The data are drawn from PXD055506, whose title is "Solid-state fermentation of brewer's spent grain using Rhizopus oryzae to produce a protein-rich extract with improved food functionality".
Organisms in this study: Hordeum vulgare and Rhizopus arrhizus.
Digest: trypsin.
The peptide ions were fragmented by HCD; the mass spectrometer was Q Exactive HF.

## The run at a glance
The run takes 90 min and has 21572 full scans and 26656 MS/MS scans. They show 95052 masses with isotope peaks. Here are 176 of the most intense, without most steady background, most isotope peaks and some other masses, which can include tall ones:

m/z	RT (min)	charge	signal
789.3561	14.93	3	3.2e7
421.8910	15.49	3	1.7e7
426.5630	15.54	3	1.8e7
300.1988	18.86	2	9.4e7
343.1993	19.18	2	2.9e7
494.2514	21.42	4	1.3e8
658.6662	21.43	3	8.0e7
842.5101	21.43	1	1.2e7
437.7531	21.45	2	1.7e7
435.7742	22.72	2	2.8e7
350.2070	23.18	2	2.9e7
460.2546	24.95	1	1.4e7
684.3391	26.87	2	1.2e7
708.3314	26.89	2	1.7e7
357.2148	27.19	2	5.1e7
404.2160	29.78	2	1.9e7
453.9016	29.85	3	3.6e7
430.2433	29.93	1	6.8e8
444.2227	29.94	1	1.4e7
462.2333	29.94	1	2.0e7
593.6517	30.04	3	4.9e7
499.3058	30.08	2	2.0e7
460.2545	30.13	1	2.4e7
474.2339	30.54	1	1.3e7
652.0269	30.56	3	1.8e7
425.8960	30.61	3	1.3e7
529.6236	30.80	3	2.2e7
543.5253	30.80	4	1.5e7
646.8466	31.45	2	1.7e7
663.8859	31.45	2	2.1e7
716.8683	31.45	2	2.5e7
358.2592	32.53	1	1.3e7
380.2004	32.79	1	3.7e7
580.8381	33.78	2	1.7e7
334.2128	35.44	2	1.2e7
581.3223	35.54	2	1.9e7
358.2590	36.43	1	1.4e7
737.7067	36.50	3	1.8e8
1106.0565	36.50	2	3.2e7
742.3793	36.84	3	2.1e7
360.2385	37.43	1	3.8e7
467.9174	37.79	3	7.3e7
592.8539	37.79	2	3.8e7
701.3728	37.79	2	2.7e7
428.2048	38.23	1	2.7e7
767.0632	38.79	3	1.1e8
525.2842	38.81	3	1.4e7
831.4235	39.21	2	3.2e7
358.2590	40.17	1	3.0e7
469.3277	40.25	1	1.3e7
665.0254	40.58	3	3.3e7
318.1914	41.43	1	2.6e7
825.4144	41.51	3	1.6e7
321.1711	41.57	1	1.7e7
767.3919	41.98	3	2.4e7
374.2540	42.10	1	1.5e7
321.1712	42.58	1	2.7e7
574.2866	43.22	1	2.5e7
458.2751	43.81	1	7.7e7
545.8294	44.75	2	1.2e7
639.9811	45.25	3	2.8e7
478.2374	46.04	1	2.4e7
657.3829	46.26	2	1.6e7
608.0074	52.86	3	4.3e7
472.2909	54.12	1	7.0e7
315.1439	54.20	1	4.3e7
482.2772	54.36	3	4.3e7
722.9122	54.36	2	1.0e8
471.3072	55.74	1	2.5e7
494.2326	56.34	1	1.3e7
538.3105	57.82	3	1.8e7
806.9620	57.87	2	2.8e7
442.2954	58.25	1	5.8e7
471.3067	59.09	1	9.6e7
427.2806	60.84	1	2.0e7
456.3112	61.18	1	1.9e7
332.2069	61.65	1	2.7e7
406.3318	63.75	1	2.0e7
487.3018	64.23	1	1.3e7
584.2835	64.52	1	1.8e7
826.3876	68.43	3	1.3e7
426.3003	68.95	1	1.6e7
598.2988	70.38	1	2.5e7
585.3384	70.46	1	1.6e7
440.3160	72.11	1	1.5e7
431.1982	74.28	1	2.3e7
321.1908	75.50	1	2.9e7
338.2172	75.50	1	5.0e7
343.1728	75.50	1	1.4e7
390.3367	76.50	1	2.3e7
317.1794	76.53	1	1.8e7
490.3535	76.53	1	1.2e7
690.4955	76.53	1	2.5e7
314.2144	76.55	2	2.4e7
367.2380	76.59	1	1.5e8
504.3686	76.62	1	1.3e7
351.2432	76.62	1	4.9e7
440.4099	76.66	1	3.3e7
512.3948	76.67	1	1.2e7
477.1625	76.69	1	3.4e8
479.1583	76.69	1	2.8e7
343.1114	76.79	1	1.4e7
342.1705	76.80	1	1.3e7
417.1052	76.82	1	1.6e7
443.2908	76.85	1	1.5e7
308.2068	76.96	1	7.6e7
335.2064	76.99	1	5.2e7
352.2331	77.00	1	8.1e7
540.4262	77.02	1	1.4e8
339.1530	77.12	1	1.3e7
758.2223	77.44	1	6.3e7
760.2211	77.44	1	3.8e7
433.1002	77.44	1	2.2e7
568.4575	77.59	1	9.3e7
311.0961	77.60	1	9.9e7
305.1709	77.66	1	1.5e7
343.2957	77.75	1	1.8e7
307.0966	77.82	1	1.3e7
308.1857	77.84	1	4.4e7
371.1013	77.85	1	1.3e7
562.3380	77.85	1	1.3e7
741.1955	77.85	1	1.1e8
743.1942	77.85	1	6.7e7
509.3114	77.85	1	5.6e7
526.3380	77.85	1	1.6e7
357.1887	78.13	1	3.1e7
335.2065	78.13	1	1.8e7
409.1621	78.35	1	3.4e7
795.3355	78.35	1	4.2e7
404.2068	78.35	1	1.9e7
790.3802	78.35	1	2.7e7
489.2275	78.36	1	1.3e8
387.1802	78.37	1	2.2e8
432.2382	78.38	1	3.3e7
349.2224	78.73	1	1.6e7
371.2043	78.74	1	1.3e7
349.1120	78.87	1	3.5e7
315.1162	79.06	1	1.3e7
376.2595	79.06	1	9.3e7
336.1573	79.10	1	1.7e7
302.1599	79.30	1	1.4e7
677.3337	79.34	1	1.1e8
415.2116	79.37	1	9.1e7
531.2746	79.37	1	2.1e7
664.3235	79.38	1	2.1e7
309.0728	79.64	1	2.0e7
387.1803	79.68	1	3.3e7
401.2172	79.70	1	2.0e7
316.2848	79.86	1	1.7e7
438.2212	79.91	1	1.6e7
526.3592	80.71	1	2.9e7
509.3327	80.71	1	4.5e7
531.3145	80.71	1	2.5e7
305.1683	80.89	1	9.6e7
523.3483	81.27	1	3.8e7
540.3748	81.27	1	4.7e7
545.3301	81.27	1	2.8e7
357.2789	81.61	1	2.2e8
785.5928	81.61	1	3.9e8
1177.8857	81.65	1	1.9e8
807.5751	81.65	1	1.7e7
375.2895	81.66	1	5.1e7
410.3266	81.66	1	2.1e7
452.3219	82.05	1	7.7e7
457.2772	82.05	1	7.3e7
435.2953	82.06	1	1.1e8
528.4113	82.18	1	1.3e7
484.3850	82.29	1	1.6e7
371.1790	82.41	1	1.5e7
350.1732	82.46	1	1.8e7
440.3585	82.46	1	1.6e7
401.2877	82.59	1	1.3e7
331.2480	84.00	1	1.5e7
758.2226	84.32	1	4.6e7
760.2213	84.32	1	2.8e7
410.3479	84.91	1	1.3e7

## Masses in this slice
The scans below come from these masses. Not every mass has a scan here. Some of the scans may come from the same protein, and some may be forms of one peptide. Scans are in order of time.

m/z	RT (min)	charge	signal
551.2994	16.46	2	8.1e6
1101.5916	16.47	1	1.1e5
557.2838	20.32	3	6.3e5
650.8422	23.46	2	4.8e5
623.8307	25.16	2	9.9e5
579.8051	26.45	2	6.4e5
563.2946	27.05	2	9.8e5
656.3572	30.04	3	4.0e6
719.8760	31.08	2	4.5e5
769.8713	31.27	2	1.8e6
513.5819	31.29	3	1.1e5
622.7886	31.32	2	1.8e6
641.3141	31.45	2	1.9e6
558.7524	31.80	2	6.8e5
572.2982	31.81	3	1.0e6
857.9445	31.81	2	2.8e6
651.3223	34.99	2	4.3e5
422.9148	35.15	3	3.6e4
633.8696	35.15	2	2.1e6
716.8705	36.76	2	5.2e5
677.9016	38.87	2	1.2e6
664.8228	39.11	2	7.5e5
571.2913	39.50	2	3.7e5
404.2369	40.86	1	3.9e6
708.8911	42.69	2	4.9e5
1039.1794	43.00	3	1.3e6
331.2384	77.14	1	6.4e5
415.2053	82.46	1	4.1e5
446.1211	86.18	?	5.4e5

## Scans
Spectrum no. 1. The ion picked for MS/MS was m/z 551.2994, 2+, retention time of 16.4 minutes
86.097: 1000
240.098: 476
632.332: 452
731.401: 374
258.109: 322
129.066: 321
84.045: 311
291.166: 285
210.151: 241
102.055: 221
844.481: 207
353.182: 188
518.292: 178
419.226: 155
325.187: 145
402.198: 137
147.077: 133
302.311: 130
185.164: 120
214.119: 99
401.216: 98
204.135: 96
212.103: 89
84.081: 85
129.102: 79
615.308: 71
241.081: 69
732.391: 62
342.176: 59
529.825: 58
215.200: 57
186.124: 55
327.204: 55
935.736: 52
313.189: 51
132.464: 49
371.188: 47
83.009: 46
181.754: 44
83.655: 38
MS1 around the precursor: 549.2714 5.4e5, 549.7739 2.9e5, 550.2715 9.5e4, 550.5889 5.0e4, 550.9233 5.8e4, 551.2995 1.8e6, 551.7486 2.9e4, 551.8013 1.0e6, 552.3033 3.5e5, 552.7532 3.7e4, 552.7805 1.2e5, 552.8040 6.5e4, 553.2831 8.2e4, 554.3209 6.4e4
Proposed peptide: EQIVNVQSGK [almost certain, 99%]
Source protein: Ricin B lectin domain-containing protein (G6F51_013796, A0A9P6XQK9)
Peaks accounted for: 204.14: y2; 291.17: y3; 419.23: y4; 518.29: y5; 632.33: y6; 731.40: y7; 844.48: y8; 258.11: b2; 371.19: b3; 129.10: y1-H2O; 186.12: y2-H2O; 401.22: y4-H2O; 402.20: y4-NH3; 615.31: y6-NH3; 240.10: b2-H2O; 241.08: b2-NH3; 353.18: b3-H2O; 102.06: a1; 214.12: int. VN; 313.19: int. VNV; 327.20: int. IVN; 342.18: int. NVQ; 84.05: imm E-H2O; 84.08: imm K-NH3; 86.10: imm L/I

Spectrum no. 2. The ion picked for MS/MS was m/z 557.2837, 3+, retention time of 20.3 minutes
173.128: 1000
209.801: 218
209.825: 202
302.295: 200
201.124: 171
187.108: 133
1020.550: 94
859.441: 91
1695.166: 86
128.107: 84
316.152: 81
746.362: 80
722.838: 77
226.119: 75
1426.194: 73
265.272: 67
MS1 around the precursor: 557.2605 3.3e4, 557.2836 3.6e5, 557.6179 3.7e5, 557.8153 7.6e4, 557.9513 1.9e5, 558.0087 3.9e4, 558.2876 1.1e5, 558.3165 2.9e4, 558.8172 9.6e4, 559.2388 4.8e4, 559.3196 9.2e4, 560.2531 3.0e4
Proposed peptide: TVDVGNPQLSM(+15.99)HSIR [highly likely, 90%]
Source protein: aspartyl aminopeptidase (G6F64_007844, A0A9P7BQU3)
Peaks accounted for: 746.36: y6; 859.44: y7; 201.12: b2; 316.15: b3; 173.13: a2; 226.12: int. PQ

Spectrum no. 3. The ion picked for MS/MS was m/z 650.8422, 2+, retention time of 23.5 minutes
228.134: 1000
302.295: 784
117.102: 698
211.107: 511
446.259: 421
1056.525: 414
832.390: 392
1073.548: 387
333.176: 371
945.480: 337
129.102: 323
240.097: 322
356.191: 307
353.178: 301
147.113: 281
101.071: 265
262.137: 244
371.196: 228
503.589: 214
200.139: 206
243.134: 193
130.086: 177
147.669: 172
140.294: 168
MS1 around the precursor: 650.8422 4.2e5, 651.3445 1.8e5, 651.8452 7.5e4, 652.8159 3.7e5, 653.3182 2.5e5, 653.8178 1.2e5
Proposed peptide: VQQLEQELADK [almost certain, 99%]
Source protein: Tropomyosin (G6F51_000989, A0A9P7BWQ4)
Peaks accounted for: 147.11: y1; 262.14: y2; 333.18: y3; 446.26: y4; 832.39: y7; 945.48: y8; 1073.55: y9; 228.13: b2; 356.19: b3; 129.10: y1-H2O; 130.09: y1-NH3; 1056.53: y9-NH3; 211.11: b2-NH3; 200.14: a2; 243.13: int. LE; 101.07: imm Q

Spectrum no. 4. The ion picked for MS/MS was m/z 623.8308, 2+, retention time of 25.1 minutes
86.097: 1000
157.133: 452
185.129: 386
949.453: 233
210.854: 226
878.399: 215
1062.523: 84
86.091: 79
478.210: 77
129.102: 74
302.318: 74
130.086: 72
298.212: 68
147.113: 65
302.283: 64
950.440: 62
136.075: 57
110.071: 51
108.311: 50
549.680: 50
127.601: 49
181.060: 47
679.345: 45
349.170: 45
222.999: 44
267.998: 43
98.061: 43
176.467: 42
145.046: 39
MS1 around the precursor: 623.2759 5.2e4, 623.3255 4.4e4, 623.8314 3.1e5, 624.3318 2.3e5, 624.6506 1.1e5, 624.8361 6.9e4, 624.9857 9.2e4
Proposed peptide: ALIASEAIESDK [almost certain, 99%]
Source protein: aspartyl aminopeptidase (G6F64_007844, A0A9P7BQU3)
Peaks accounted for: 147.11: y1; 349.17: y3; 478.21: y4; 878.40: y8; 949.45: y9; 1062.52: y10; 185.13: b2; 298.21: b3; 129.10: y1-H2O; 130.09: y1-NH3; 157.13: a2; 86.10: imm L/I

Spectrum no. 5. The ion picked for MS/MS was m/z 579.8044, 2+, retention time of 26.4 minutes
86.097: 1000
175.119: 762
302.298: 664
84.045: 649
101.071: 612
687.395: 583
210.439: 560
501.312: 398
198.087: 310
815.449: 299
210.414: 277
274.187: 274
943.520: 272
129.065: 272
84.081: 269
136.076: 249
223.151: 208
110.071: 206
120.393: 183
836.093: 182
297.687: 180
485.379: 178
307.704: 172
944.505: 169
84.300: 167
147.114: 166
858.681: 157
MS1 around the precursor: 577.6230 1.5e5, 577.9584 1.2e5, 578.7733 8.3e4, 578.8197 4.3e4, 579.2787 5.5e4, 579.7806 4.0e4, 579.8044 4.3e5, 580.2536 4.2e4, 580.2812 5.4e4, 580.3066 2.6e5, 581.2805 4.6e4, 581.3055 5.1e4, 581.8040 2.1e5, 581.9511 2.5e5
Proposed peptide: QSGAQWNLVR [almost certain, 99%]
Source protein: Peptidase S8/S53 domain-containing protein (G6F51_003424, A0A9P6YHU6)
Peaks accounted for: 175.12: y1; 274.19: y2; 501.31: y4; 687.40: y5; 815.45: y6; 943.52: y8; 198.09: b2-H2O; 101.07: a1; 129.07: int. GA; 84.05: imm Q-NH3; 86.10: imm L/I

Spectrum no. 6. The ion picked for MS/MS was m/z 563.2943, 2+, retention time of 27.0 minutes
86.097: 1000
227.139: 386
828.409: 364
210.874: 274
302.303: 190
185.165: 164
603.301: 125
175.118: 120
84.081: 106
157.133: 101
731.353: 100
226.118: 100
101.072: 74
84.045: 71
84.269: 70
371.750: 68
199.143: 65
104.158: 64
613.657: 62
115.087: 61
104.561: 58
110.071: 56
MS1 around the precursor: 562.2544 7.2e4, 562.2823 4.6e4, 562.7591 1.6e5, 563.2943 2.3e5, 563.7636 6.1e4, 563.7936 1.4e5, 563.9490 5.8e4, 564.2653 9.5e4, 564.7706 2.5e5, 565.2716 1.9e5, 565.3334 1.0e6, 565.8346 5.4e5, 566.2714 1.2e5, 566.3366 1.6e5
Proposed peptide: (+42.01)-ALAPQFSGHR [almost certain, 99%]
Source protein: Thioredoxin-like fold domain-containing protein (G6F51_001736, A0A9P6YLG7)
Peaks accounted for: 175.12: y1; 603.30: y5; 731.35: y6; 828.41: y7; 227.14: b2; 199.14: a2; 226.12: int. PQ; 84.05: imm Q-NH3; 86.10: imm L/I; 101.07: imm Q; 110.07: imm H

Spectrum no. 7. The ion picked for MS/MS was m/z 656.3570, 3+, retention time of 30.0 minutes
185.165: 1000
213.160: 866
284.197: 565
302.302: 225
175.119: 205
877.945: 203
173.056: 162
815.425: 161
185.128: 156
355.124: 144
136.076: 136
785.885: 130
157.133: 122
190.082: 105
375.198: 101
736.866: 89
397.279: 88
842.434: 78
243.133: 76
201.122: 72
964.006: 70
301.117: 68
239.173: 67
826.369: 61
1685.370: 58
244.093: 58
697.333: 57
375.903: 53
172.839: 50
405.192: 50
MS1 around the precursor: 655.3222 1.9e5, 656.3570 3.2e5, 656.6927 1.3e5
Proposed peptide: VLALVEENAGRPLTEAER [highly likely, 90%]
Source protein: Glutamate dehydrogenase (G6F64_000796, A0A9P6XJQ6)
Peaks accounted for: 175.12: y1; 375.20: y3; 815.43: y7; 785.89: y14^2; 842.43: y15^2; 877.95: y16^2; 213.16: b2; 284.20: b3; 397.28: b4; 185.17: a2; 157.13: int. LA-CO; 185.13: int. LA; 244.09: int. EN

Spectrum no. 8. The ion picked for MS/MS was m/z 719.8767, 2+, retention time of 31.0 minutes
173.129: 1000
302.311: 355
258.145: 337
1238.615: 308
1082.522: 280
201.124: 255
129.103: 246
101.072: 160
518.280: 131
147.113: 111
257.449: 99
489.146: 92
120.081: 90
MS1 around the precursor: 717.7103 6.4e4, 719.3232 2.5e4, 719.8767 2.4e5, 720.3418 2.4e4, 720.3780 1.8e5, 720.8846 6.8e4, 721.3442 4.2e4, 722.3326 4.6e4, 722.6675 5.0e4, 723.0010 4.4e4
Proposed peptide: TVGVSNYSIEEIK [highly likely, 90%]
Source protein: NADP-dependent oxidoreductase domain-containing protein (G6F51_010470, A0A9P6Y1F5)
Peaks accounted for: 147.11: y1; 518.28: y4; 1082.52: y9; 1238.62: y11; 201.12: b2; 258.15: b3; 129.10: y1-H2O; 173.13: a2

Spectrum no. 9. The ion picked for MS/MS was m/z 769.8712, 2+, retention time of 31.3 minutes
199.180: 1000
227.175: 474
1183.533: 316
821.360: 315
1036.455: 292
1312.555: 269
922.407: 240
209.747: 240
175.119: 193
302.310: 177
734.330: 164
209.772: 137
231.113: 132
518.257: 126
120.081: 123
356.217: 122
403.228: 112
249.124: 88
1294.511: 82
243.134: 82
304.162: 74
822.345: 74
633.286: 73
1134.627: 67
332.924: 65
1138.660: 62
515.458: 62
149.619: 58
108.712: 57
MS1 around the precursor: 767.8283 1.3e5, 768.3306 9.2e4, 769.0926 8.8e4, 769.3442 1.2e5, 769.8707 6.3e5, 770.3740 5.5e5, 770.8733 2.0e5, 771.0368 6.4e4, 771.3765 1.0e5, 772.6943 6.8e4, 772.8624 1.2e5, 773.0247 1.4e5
Proposed peptide: LIEFNTSTDDVER [almost certain, 99%]
Source protein: Maltose/galactoside acetyltransferase domain-containing protein (G6F51_010818, A0A9P6Y127)
Peaks accounted for: 175.12: y1; 304.16: y2; 403.23: y3; 518.26: y4; 633.29: y5; 734.33: y6; 821.36: y7; 922.41: y8; 1036.46: y9; 1183.53: y10; 1312.56: y11; 227.18: b2; 356.22: b3; 199.18: a2; 243.13: int. IE; 120.08: imm F

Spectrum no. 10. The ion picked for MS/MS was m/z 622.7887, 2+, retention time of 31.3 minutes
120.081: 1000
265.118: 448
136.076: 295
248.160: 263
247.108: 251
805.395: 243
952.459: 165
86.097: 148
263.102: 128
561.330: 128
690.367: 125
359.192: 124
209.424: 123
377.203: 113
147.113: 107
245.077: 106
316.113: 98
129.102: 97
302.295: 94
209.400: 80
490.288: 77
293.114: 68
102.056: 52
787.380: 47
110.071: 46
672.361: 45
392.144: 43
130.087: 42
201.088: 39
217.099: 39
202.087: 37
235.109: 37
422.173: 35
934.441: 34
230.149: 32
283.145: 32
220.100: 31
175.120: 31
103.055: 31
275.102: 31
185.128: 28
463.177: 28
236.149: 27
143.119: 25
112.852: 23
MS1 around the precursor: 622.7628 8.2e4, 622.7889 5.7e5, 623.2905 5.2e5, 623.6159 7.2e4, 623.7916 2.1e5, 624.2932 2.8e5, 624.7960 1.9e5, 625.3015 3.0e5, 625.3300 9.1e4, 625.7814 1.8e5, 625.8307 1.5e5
Proposed peptide: EYFDEALETK [almost certain, 99%]
Source protein: Thioredoxin-like fold domain-containing protein (G6F51_001736, A0A9P6YLG7)
Peaks accounted for: 147.11: y1; 248.16: y2; 377.20: y3; 490.29: y4; 561.33: y5; 690.37: y6; 805.40: y7; 952.46: y8; 293.11: b2; 129.10: y1-H2O; 130.09: y1-NH3; 230.15: y2-H2O; 359.19: y3-H2O; 672.36: y6-H2O; 787.38: y7-H2O; 275.10: b2-H2O; 422.17: b3-H2O; 102.06: a1; 265.12: a2; 185.13: int. AL; 201.09: int. EA; 235.11: int. FD-CO; 245.08: int. DE; 263.10: int. FD; 316.11: int. DEA; 392.14: int. FDE; 86.10: imm L/I; 120.08: imm F; 136.08: imm Y

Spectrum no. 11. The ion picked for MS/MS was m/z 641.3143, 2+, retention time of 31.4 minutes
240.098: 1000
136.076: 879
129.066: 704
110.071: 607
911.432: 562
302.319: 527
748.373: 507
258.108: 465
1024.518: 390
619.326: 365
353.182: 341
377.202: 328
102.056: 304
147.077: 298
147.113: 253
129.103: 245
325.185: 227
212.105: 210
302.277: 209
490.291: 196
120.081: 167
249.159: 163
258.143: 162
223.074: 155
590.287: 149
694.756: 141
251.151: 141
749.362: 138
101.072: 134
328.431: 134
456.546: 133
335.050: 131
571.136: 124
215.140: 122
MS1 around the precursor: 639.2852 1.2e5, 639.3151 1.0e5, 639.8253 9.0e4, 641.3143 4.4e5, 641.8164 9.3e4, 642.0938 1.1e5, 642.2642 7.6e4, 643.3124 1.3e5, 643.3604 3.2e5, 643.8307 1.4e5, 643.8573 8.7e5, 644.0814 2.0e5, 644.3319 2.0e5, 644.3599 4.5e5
Proposed peptide: EQLYEELTEK [almost certain, 99%]
Source protein: Tropomyosin (G6F51_000989, A0A9P7BWQ4)
Peaks accounted for: 147.11: y1; 377.20: y3; 490.29: y4; 619.33: y5; 748.37: y6; 911.43: y7; 1024.52: y8; 258.11: b2; 129.10: y1-H2O; 258.14: y2-H2O; 240.10: b2-H2O; 353.18: b3-H2O; 102.06: a1; 215.14: int. LT; 101.07: imm Q; 136.08: imm Y

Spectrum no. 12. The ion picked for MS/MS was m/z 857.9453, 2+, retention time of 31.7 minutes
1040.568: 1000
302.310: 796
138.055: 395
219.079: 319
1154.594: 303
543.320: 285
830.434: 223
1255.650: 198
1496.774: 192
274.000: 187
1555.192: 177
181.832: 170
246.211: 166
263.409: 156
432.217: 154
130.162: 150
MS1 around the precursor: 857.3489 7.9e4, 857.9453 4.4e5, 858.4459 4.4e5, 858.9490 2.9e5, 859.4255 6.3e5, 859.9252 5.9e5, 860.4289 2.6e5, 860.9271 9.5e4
Proposed peptide: AM(+15.99)IGATNPLESAPGTIR [highly likely, 90%]
Source protein: Nucleoside diphosphate kinase (G6F51_004413, A0A9P7BPE9)
Peaks accounted for: 543.32: y5; 830.43: y8; 1040.57: y10; 1154.59: y11; 1255.65: y12; 1496.77: y15; 219.08: b2

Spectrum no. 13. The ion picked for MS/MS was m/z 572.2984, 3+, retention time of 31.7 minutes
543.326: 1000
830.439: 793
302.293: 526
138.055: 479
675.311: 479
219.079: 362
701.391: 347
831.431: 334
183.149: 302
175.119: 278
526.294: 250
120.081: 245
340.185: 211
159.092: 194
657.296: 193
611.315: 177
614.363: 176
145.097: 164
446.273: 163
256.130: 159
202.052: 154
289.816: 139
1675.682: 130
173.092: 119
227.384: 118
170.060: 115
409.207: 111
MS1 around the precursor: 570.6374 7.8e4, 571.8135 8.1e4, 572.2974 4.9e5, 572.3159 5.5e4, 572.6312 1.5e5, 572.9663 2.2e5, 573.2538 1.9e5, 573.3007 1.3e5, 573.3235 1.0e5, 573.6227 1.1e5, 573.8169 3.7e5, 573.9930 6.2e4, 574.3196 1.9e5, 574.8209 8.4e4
The same neutral mass as scan 12, in a different charge state and at about the same time. Shared peaks include scan 12's b2, y5 and y8.
Proposed peptide: AM(+15.99)IGATNPLESAPGTIR [almost certain, 99%]
Source protein: Nucleoside diphosphate kinase (G6F51_004413, A0A9P7BPE9)
Peaks accounted for: 175.12: y1; 446.27: y4; 543.33: y5; 614.36: y6; 701.39: y7; 830.44: y8; 219.08: b2; 675.31: b7; 526.29: y5-NH3; 611.32: b7-CH4SO; 657.30: b7-H2O; 145.10: int. AT-CO; 173.09: int. AT; 256.13: int. SAP; 340.19: int. PLE

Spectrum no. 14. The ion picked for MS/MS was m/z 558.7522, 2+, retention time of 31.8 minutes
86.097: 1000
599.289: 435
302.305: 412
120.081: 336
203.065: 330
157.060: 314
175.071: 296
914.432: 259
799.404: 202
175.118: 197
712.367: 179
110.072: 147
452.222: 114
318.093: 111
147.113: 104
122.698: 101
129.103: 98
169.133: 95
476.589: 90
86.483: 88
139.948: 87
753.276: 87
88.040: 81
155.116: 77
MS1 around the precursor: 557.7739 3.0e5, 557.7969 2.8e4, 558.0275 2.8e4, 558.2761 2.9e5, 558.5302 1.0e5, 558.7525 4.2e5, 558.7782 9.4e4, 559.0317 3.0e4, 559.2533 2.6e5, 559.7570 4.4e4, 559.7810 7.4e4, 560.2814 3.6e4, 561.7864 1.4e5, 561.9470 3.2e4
Proposed peptide: SDDSLFNYR [almost certain, 99%]
Source protein: Coth-domain-containing protein (G6F51_006345, A0A9P6YB69)
Peaks accounted for: 175.12: y1; 452.22: y3; 599.29: y4; 712.37: y5; 799.40: y6; 914.43: y7; 203.07: b2; 318.09: b3; 175.07: a2; 86.10: imm L/I; 88.04: imm D; 120.08: imm F

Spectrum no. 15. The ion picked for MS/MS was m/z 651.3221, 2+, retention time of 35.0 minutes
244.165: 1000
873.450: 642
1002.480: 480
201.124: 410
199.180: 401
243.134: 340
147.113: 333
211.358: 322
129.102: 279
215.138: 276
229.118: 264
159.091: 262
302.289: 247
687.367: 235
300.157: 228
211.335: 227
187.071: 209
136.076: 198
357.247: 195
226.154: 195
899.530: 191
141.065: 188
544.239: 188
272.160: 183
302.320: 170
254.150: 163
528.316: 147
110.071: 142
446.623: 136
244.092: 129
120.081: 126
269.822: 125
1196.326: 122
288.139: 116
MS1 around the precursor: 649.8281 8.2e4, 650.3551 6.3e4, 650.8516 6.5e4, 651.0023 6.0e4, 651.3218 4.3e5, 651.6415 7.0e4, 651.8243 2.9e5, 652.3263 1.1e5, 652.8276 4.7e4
Proposed peptide: ADIEWDQSLPK [almost certain, 99%]
Source protein: Coth-domain-containing protein (G6F51_006345, A0A9P6YB69)
Peaks accounted for: 147.11: y1; 244.17: y2; 357.25: y3; 687.37: y6; 873.45: y7; 1002.48: y8; 187.07: b2; 300.16: b3; 129.10: y1-H2O; 226.15: y2-H2O; 272.16: a3; 201.12: int. SL; 215.14: int. IE-CO; 229.12: int. DI; 243.13: int. IE; 244.09: int. DQ; 544.24: int. DIEW; 159.09: imm W

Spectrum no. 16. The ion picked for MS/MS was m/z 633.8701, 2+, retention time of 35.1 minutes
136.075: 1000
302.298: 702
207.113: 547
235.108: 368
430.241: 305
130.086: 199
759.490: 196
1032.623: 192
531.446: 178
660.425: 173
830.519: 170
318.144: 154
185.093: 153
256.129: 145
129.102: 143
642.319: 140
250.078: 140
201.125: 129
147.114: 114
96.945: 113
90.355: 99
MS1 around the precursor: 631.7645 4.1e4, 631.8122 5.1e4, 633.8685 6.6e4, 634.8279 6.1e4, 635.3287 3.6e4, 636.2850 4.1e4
Proposed peptide: YATTAVTSLVLK [highly likely, 90%]
Source protein: aspartyl aminopeptidase (G6F64_007844, A0A9P7BQU3)
Peaks accounted for: 147.11: y1; 660.43: y6; 759.49: y7; 830.52: y8; 1032.62: y10; 235.11: b2; 129.10: y1-H2O; 130.09: y1-NH3; 318.14: b3-H2O; 207.11: a2; 136.08: imm Y

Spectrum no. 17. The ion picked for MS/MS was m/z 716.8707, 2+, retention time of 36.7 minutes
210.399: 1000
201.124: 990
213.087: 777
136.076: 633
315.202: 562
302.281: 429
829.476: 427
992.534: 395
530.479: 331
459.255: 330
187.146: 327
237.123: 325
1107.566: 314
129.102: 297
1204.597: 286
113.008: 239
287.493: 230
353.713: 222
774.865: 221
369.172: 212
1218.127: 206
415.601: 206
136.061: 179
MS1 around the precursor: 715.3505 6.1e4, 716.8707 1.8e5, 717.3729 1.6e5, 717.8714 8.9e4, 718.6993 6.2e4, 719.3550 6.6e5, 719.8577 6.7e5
Proposed peptide: DIPDYSLAVGSPAK [highly likely, 90%]
Source protein: Maltose/galactoside acetyltransferase domain-containing protein (G6F51_010818, A0A9P6Y127)
Peaks accounted for: 315.20: y3; 459.26: y5; 829.48: y9; 992.53: y10; 1107.57: y11; 129.10: y1-H2O; 201.12: a2; 136.08: imm Y

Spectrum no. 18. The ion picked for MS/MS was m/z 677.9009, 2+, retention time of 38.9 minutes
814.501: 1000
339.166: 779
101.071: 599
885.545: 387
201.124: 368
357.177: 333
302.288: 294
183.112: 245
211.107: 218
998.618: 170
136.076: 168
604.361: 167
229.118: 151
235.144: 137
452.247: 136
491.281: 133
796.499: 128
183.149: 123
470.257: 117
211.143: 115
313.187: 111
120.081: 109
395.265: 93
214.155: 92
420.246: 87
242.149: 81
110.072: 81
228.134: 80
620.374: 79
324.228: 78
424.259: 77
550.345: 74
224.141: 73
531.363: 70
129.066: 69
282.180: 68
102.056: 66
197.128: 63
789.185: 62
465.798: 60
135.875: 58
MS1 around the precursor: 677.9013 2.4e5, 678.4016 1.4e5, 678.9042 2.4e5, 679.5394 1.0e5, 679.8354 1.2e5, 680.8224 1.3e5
Proposed peptide: EVQLAPILATATK [almost certain, 99%]
Source protein: aspartyl aminopeptidase (G6F64_007844, A0A9P7BQU3)
Peaks accounted for: 420.25: y4; 491.28: y5; 604.36: y6; 814.50: y8; 885.55: y9; 998.62: y10; 229.12: b2; 357.18: b3; 470.26: b4; 796.50: y8-H2O; 211.11: b2-H2O; 339.17: b3-H2O; 452.25: b4-H2O; 102.06: a1; 201.12: a2; 183.15: int. PI-CO; 211.14: int. PI; 214.16: int. QL-CO; 228.13: int. VQ; 242.15: int. QL; 282.18: int. LAP; 313.19: int. QLA; 324.23: int. PIL; 395.27: int. LAPI; 101.07: imm Q

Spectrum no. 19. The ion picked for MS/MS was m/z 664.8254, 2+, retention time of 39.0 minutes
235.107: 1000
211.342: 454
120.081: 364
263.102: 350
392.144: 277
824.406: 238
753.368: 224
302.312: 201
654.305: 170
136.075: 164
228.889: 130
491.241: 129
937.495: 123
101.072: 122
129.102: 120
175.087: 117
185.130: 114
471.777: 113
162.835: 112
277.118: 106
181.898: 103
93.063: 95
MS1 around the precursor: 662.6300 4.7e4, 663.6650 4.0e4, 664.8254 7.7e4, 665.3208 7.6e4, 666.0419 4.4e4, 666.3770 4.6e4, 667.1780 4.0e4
Proposed peptide: DFELAVYDTQK [highly likely, 95%]
Source protein: aspartyl aminopeptidase (G6F64_007844, A0A9P7BQU3)
Peaks accounted for: 491.24: y4; 654.31: y5; 753.37: y6; 824.41: y7; 937.50: y8; 263.10: b2; 392.14: b3; 129.10: y1-H2O; 235.11: a2; 277.12: int. FE; 101.07: imm Q; 120.08: imm F; 136.08: imm Y

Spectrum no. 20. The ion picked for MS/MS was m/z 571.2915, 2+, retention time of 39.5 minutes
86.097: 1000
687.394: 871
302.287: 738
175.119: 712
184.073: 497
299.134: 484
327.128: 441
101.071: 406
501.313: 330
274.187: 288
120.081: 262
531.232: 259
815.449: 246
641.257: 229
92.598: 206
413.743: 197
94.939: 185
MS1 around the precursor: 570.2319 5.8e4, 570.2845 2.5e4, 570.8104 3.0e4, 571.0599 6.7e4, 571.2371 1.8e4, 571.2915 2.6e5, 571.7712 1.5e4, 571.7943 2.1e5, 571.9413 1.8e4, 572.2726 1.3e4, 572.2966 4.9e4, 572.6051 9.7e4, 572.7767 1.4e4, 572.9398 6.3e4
Relative to scan 5, this peptide measures about 17.03 Da lighter. Recurring here: scan 5's y1, y2, y4, y5 and y6.
Proposed peptide: (-17.03)-QSGAQWNLVR [almost certain, 99%]
Source protein: Peptidase S8/S53 domain-containing protein (G6F51_003424, A0A9P6YHU6)
Peaks accounted for: 175.12: y1; 274.19: y2; 501.31: y4; 687.39: y5; 815.45: y6; 327.13: b4; 299.13: a4; 86.10: imm L/I; 101.07: imm Q

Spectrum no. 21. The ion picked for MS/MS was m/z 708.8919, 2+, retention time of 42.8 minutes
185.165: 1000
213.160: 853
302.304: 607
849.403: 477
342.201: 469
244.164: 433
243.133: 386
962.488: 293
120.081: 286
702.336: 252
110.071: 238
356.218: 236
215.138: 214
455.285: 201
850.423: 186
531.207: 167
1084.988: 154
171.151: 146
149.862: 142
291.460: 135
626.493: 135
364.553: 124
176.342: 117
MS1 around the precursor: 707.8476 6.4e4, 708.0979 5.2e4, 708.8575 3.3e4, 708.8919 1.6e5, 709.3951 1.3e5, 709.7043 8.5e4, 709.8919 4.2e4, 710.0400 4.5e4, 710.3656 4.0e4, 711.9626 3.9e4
Proposed peptide: VLELLFNGTGEPK [almost certain, 99%]
Source protein: Thioredoxin-like fold domain-containing protein (G6F51_001736, A0A9P6YLG7)
Peaks accounted for: 244.16: y2; 702.34: y7; 849.40: y8; 962.49: y9; 213.16: b2; 342.20: b3; 455.29: b4; 185.17: a2; 215.14: int. LE-CO; 243.13: int. LE; 356.22: int. LEL; 120.08: imm F

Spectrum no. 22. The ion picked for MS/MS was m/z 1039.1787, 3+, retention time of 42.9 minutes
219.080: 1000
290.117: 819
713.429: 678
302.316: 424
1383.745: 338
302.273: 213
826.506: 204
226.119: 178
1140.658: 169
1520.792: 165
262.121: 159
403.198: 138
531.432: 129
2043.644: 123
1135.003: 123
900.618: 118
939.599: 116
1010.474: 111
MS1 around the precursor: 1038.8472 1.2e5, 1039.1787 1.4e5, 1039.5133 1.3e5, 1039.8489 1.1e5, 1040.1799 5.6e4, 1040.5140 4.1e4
Proposed peptide: M(+15.99)AALFDNEEIGSQTAHGADSNLLPVTLQR at M+1 [highly likely, 90%]
Source protein: aspartyl aminopeptidase (G6F64_007844, A0A9P7BQU3)
Peaks accounted for: 713.43: y6; 826.51: y7; 939.60: y8; 1140.66: y10; 1383.75: y13; 1520.79: y14; 219.08: b2; 290.12: b3; 403.20: b4; 226.12: b3-CH4SO; 262.12: a3

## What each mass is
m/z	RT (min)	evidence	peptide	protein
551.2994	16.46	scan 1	EQIVNVQSGK	Ricin B lectin domain-containing protein (A0A9P6XQK9)
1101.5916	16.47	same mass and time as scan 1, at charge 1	EQIVNVQSGK	Ricin B lectin domain-containing protein (A0A9P6XQK9)
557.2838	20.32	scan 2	TVDVGNPQLSM(+15.99)HSIR	aspartyl aminopeptidase (A0A9P7BQU3)
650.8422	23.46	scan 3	VQQLEQELADK	Tropomyosin (A0A9P7BWQ4)
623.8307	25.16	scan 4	ALIASEAIESDK	aspartyl aminopeptidase (A0A9P7BQU3)
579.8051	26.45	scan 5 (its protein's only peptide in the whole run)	QSGAQWNLVR	Peptidase S8/S53 domain-containing protein (A0A9P6YHU6) (rests on one peptide)
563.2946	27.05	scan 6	(+42.01)-ALAPQFSGHR	Thioredoxin-like fold domain-containing protein (A0A9P6YLG7)
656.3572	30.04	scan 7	VLALVEENAGRPLTEAER	Glutamate dehydrogenase (A0A9P6XJQ6)
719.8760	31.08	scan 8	TVGVSNYSIEEIK	NADP-dependent oxidoreductase domain-containing protein (A0A9P6Y1F5)
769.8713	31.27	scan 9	LIEFNTSTDDVER	Maltose/galactoside acetyltransferase domain-containing protein (A0A9P6Y127)
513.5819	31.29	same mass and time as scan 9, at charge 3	LIEFNTSTDDVER	Maltose/galactoside acetyltransferase domain-containing protein (A0A9P6Y127)
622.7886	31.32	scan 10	EYFDEALETK	Thioredoxin-like fold domain-containing protein (A0A9P6YLG7)
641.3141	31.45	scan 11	EQLYEELTEK	Tropomyosin (A0A9P7BWQ4)
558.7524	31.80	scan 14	SDDSLFNYR	Coth-domain-containing protein (A0A9P6YB69)
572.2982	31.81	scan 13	AM(+15.99)IGATNPLESAPGTIR	Nucleoside diphosphate kinase (A0A9P7BPE9)
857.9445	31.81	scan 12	AM(+15.99)IGATNPLESAPGTIR	Nucleoside diphosphate kinase (A0A9P7BPE9)
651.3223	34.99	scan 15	ADIEWDQSLPK	Coth-domain-containing protein (A0A9P6YB69)
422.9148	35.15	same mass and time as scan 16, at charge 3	YATTAVTSLVLK	aspartyl aminopeptidase (A0A9P7BQU3)
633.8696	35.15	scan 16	YATTAVTSLVLK	aspartyl aminopeptidase (A0A9P7BQU3)
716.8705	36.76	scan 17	DIPDYSLAVGSPAK	Maltose/galactoside acetyltransferase domain-containing protein (A0A9P6Y127)
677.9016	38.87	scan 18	EVQLAPILATATK	aspartyl aminopeptidase (A0A9P7BQU3)
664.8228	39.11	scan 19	DFELAVYDTQK	aspartyl aminopeptidase (A0A9P7BQU3)
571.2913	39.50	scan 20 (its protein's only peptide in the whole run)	(-17.03)-QSGAQWNLVR	Peptidase S8/S53 domain-containing protein (A0A9P6YHU6) (rests on one peptide)
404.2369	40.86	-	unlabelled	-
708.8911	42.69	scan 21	VLELLFNGTGEPK	Thioredoxin-like fold domain-containing protein (A0A9P6YLG7)
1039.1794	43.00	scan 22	M(+15.99)AALFDNEEIGSQTAHGADSNLLPVTLQR at M+1	aspartyl aminopeptidase (A0A9P7BQU3)
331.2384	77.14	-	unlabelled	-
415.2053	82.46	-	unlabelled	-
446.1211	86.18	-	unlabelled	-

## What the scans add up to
- Scans 2, 4, 16, 18, 19 and 22: 6 peptides of aspartyl aminopeptidase (G6F64_007844, A0A9P7BQU3). These scans cover residues 175-187, 226-236, 264-275, 279-307, 372-383 and 420-434 of its 466 residues.
- Scans 3 and 11: 2 peptides of Tropomyosin (G6F51_000989, A0A9P7BWQ4). These scans cover residues 85-105 of its 123 residues.
- Scans 6, 10 and 21: 3 peptides of Thioredoxin-like fold domain-containing protein (G6F51_001736, A0A9P6YLG7). These scans cover residues 2-11, 101-110 and 133-145 of its 200 residues.
- Scans 9 and 17: 2 peptides of Maltose/galactoside acetyltransferase domain-containing protein (G6F51_010818, A0A9P6Y127). These scans cover residues 33-45 and 165-178 of its 271 residues.
- Scans 14 and 15: 2 peptides of Coth-domain-containing protein (G6F51_006345, A0A9P6YB69). These scans cover residues 204-212 and 481-491 of its 547 residues.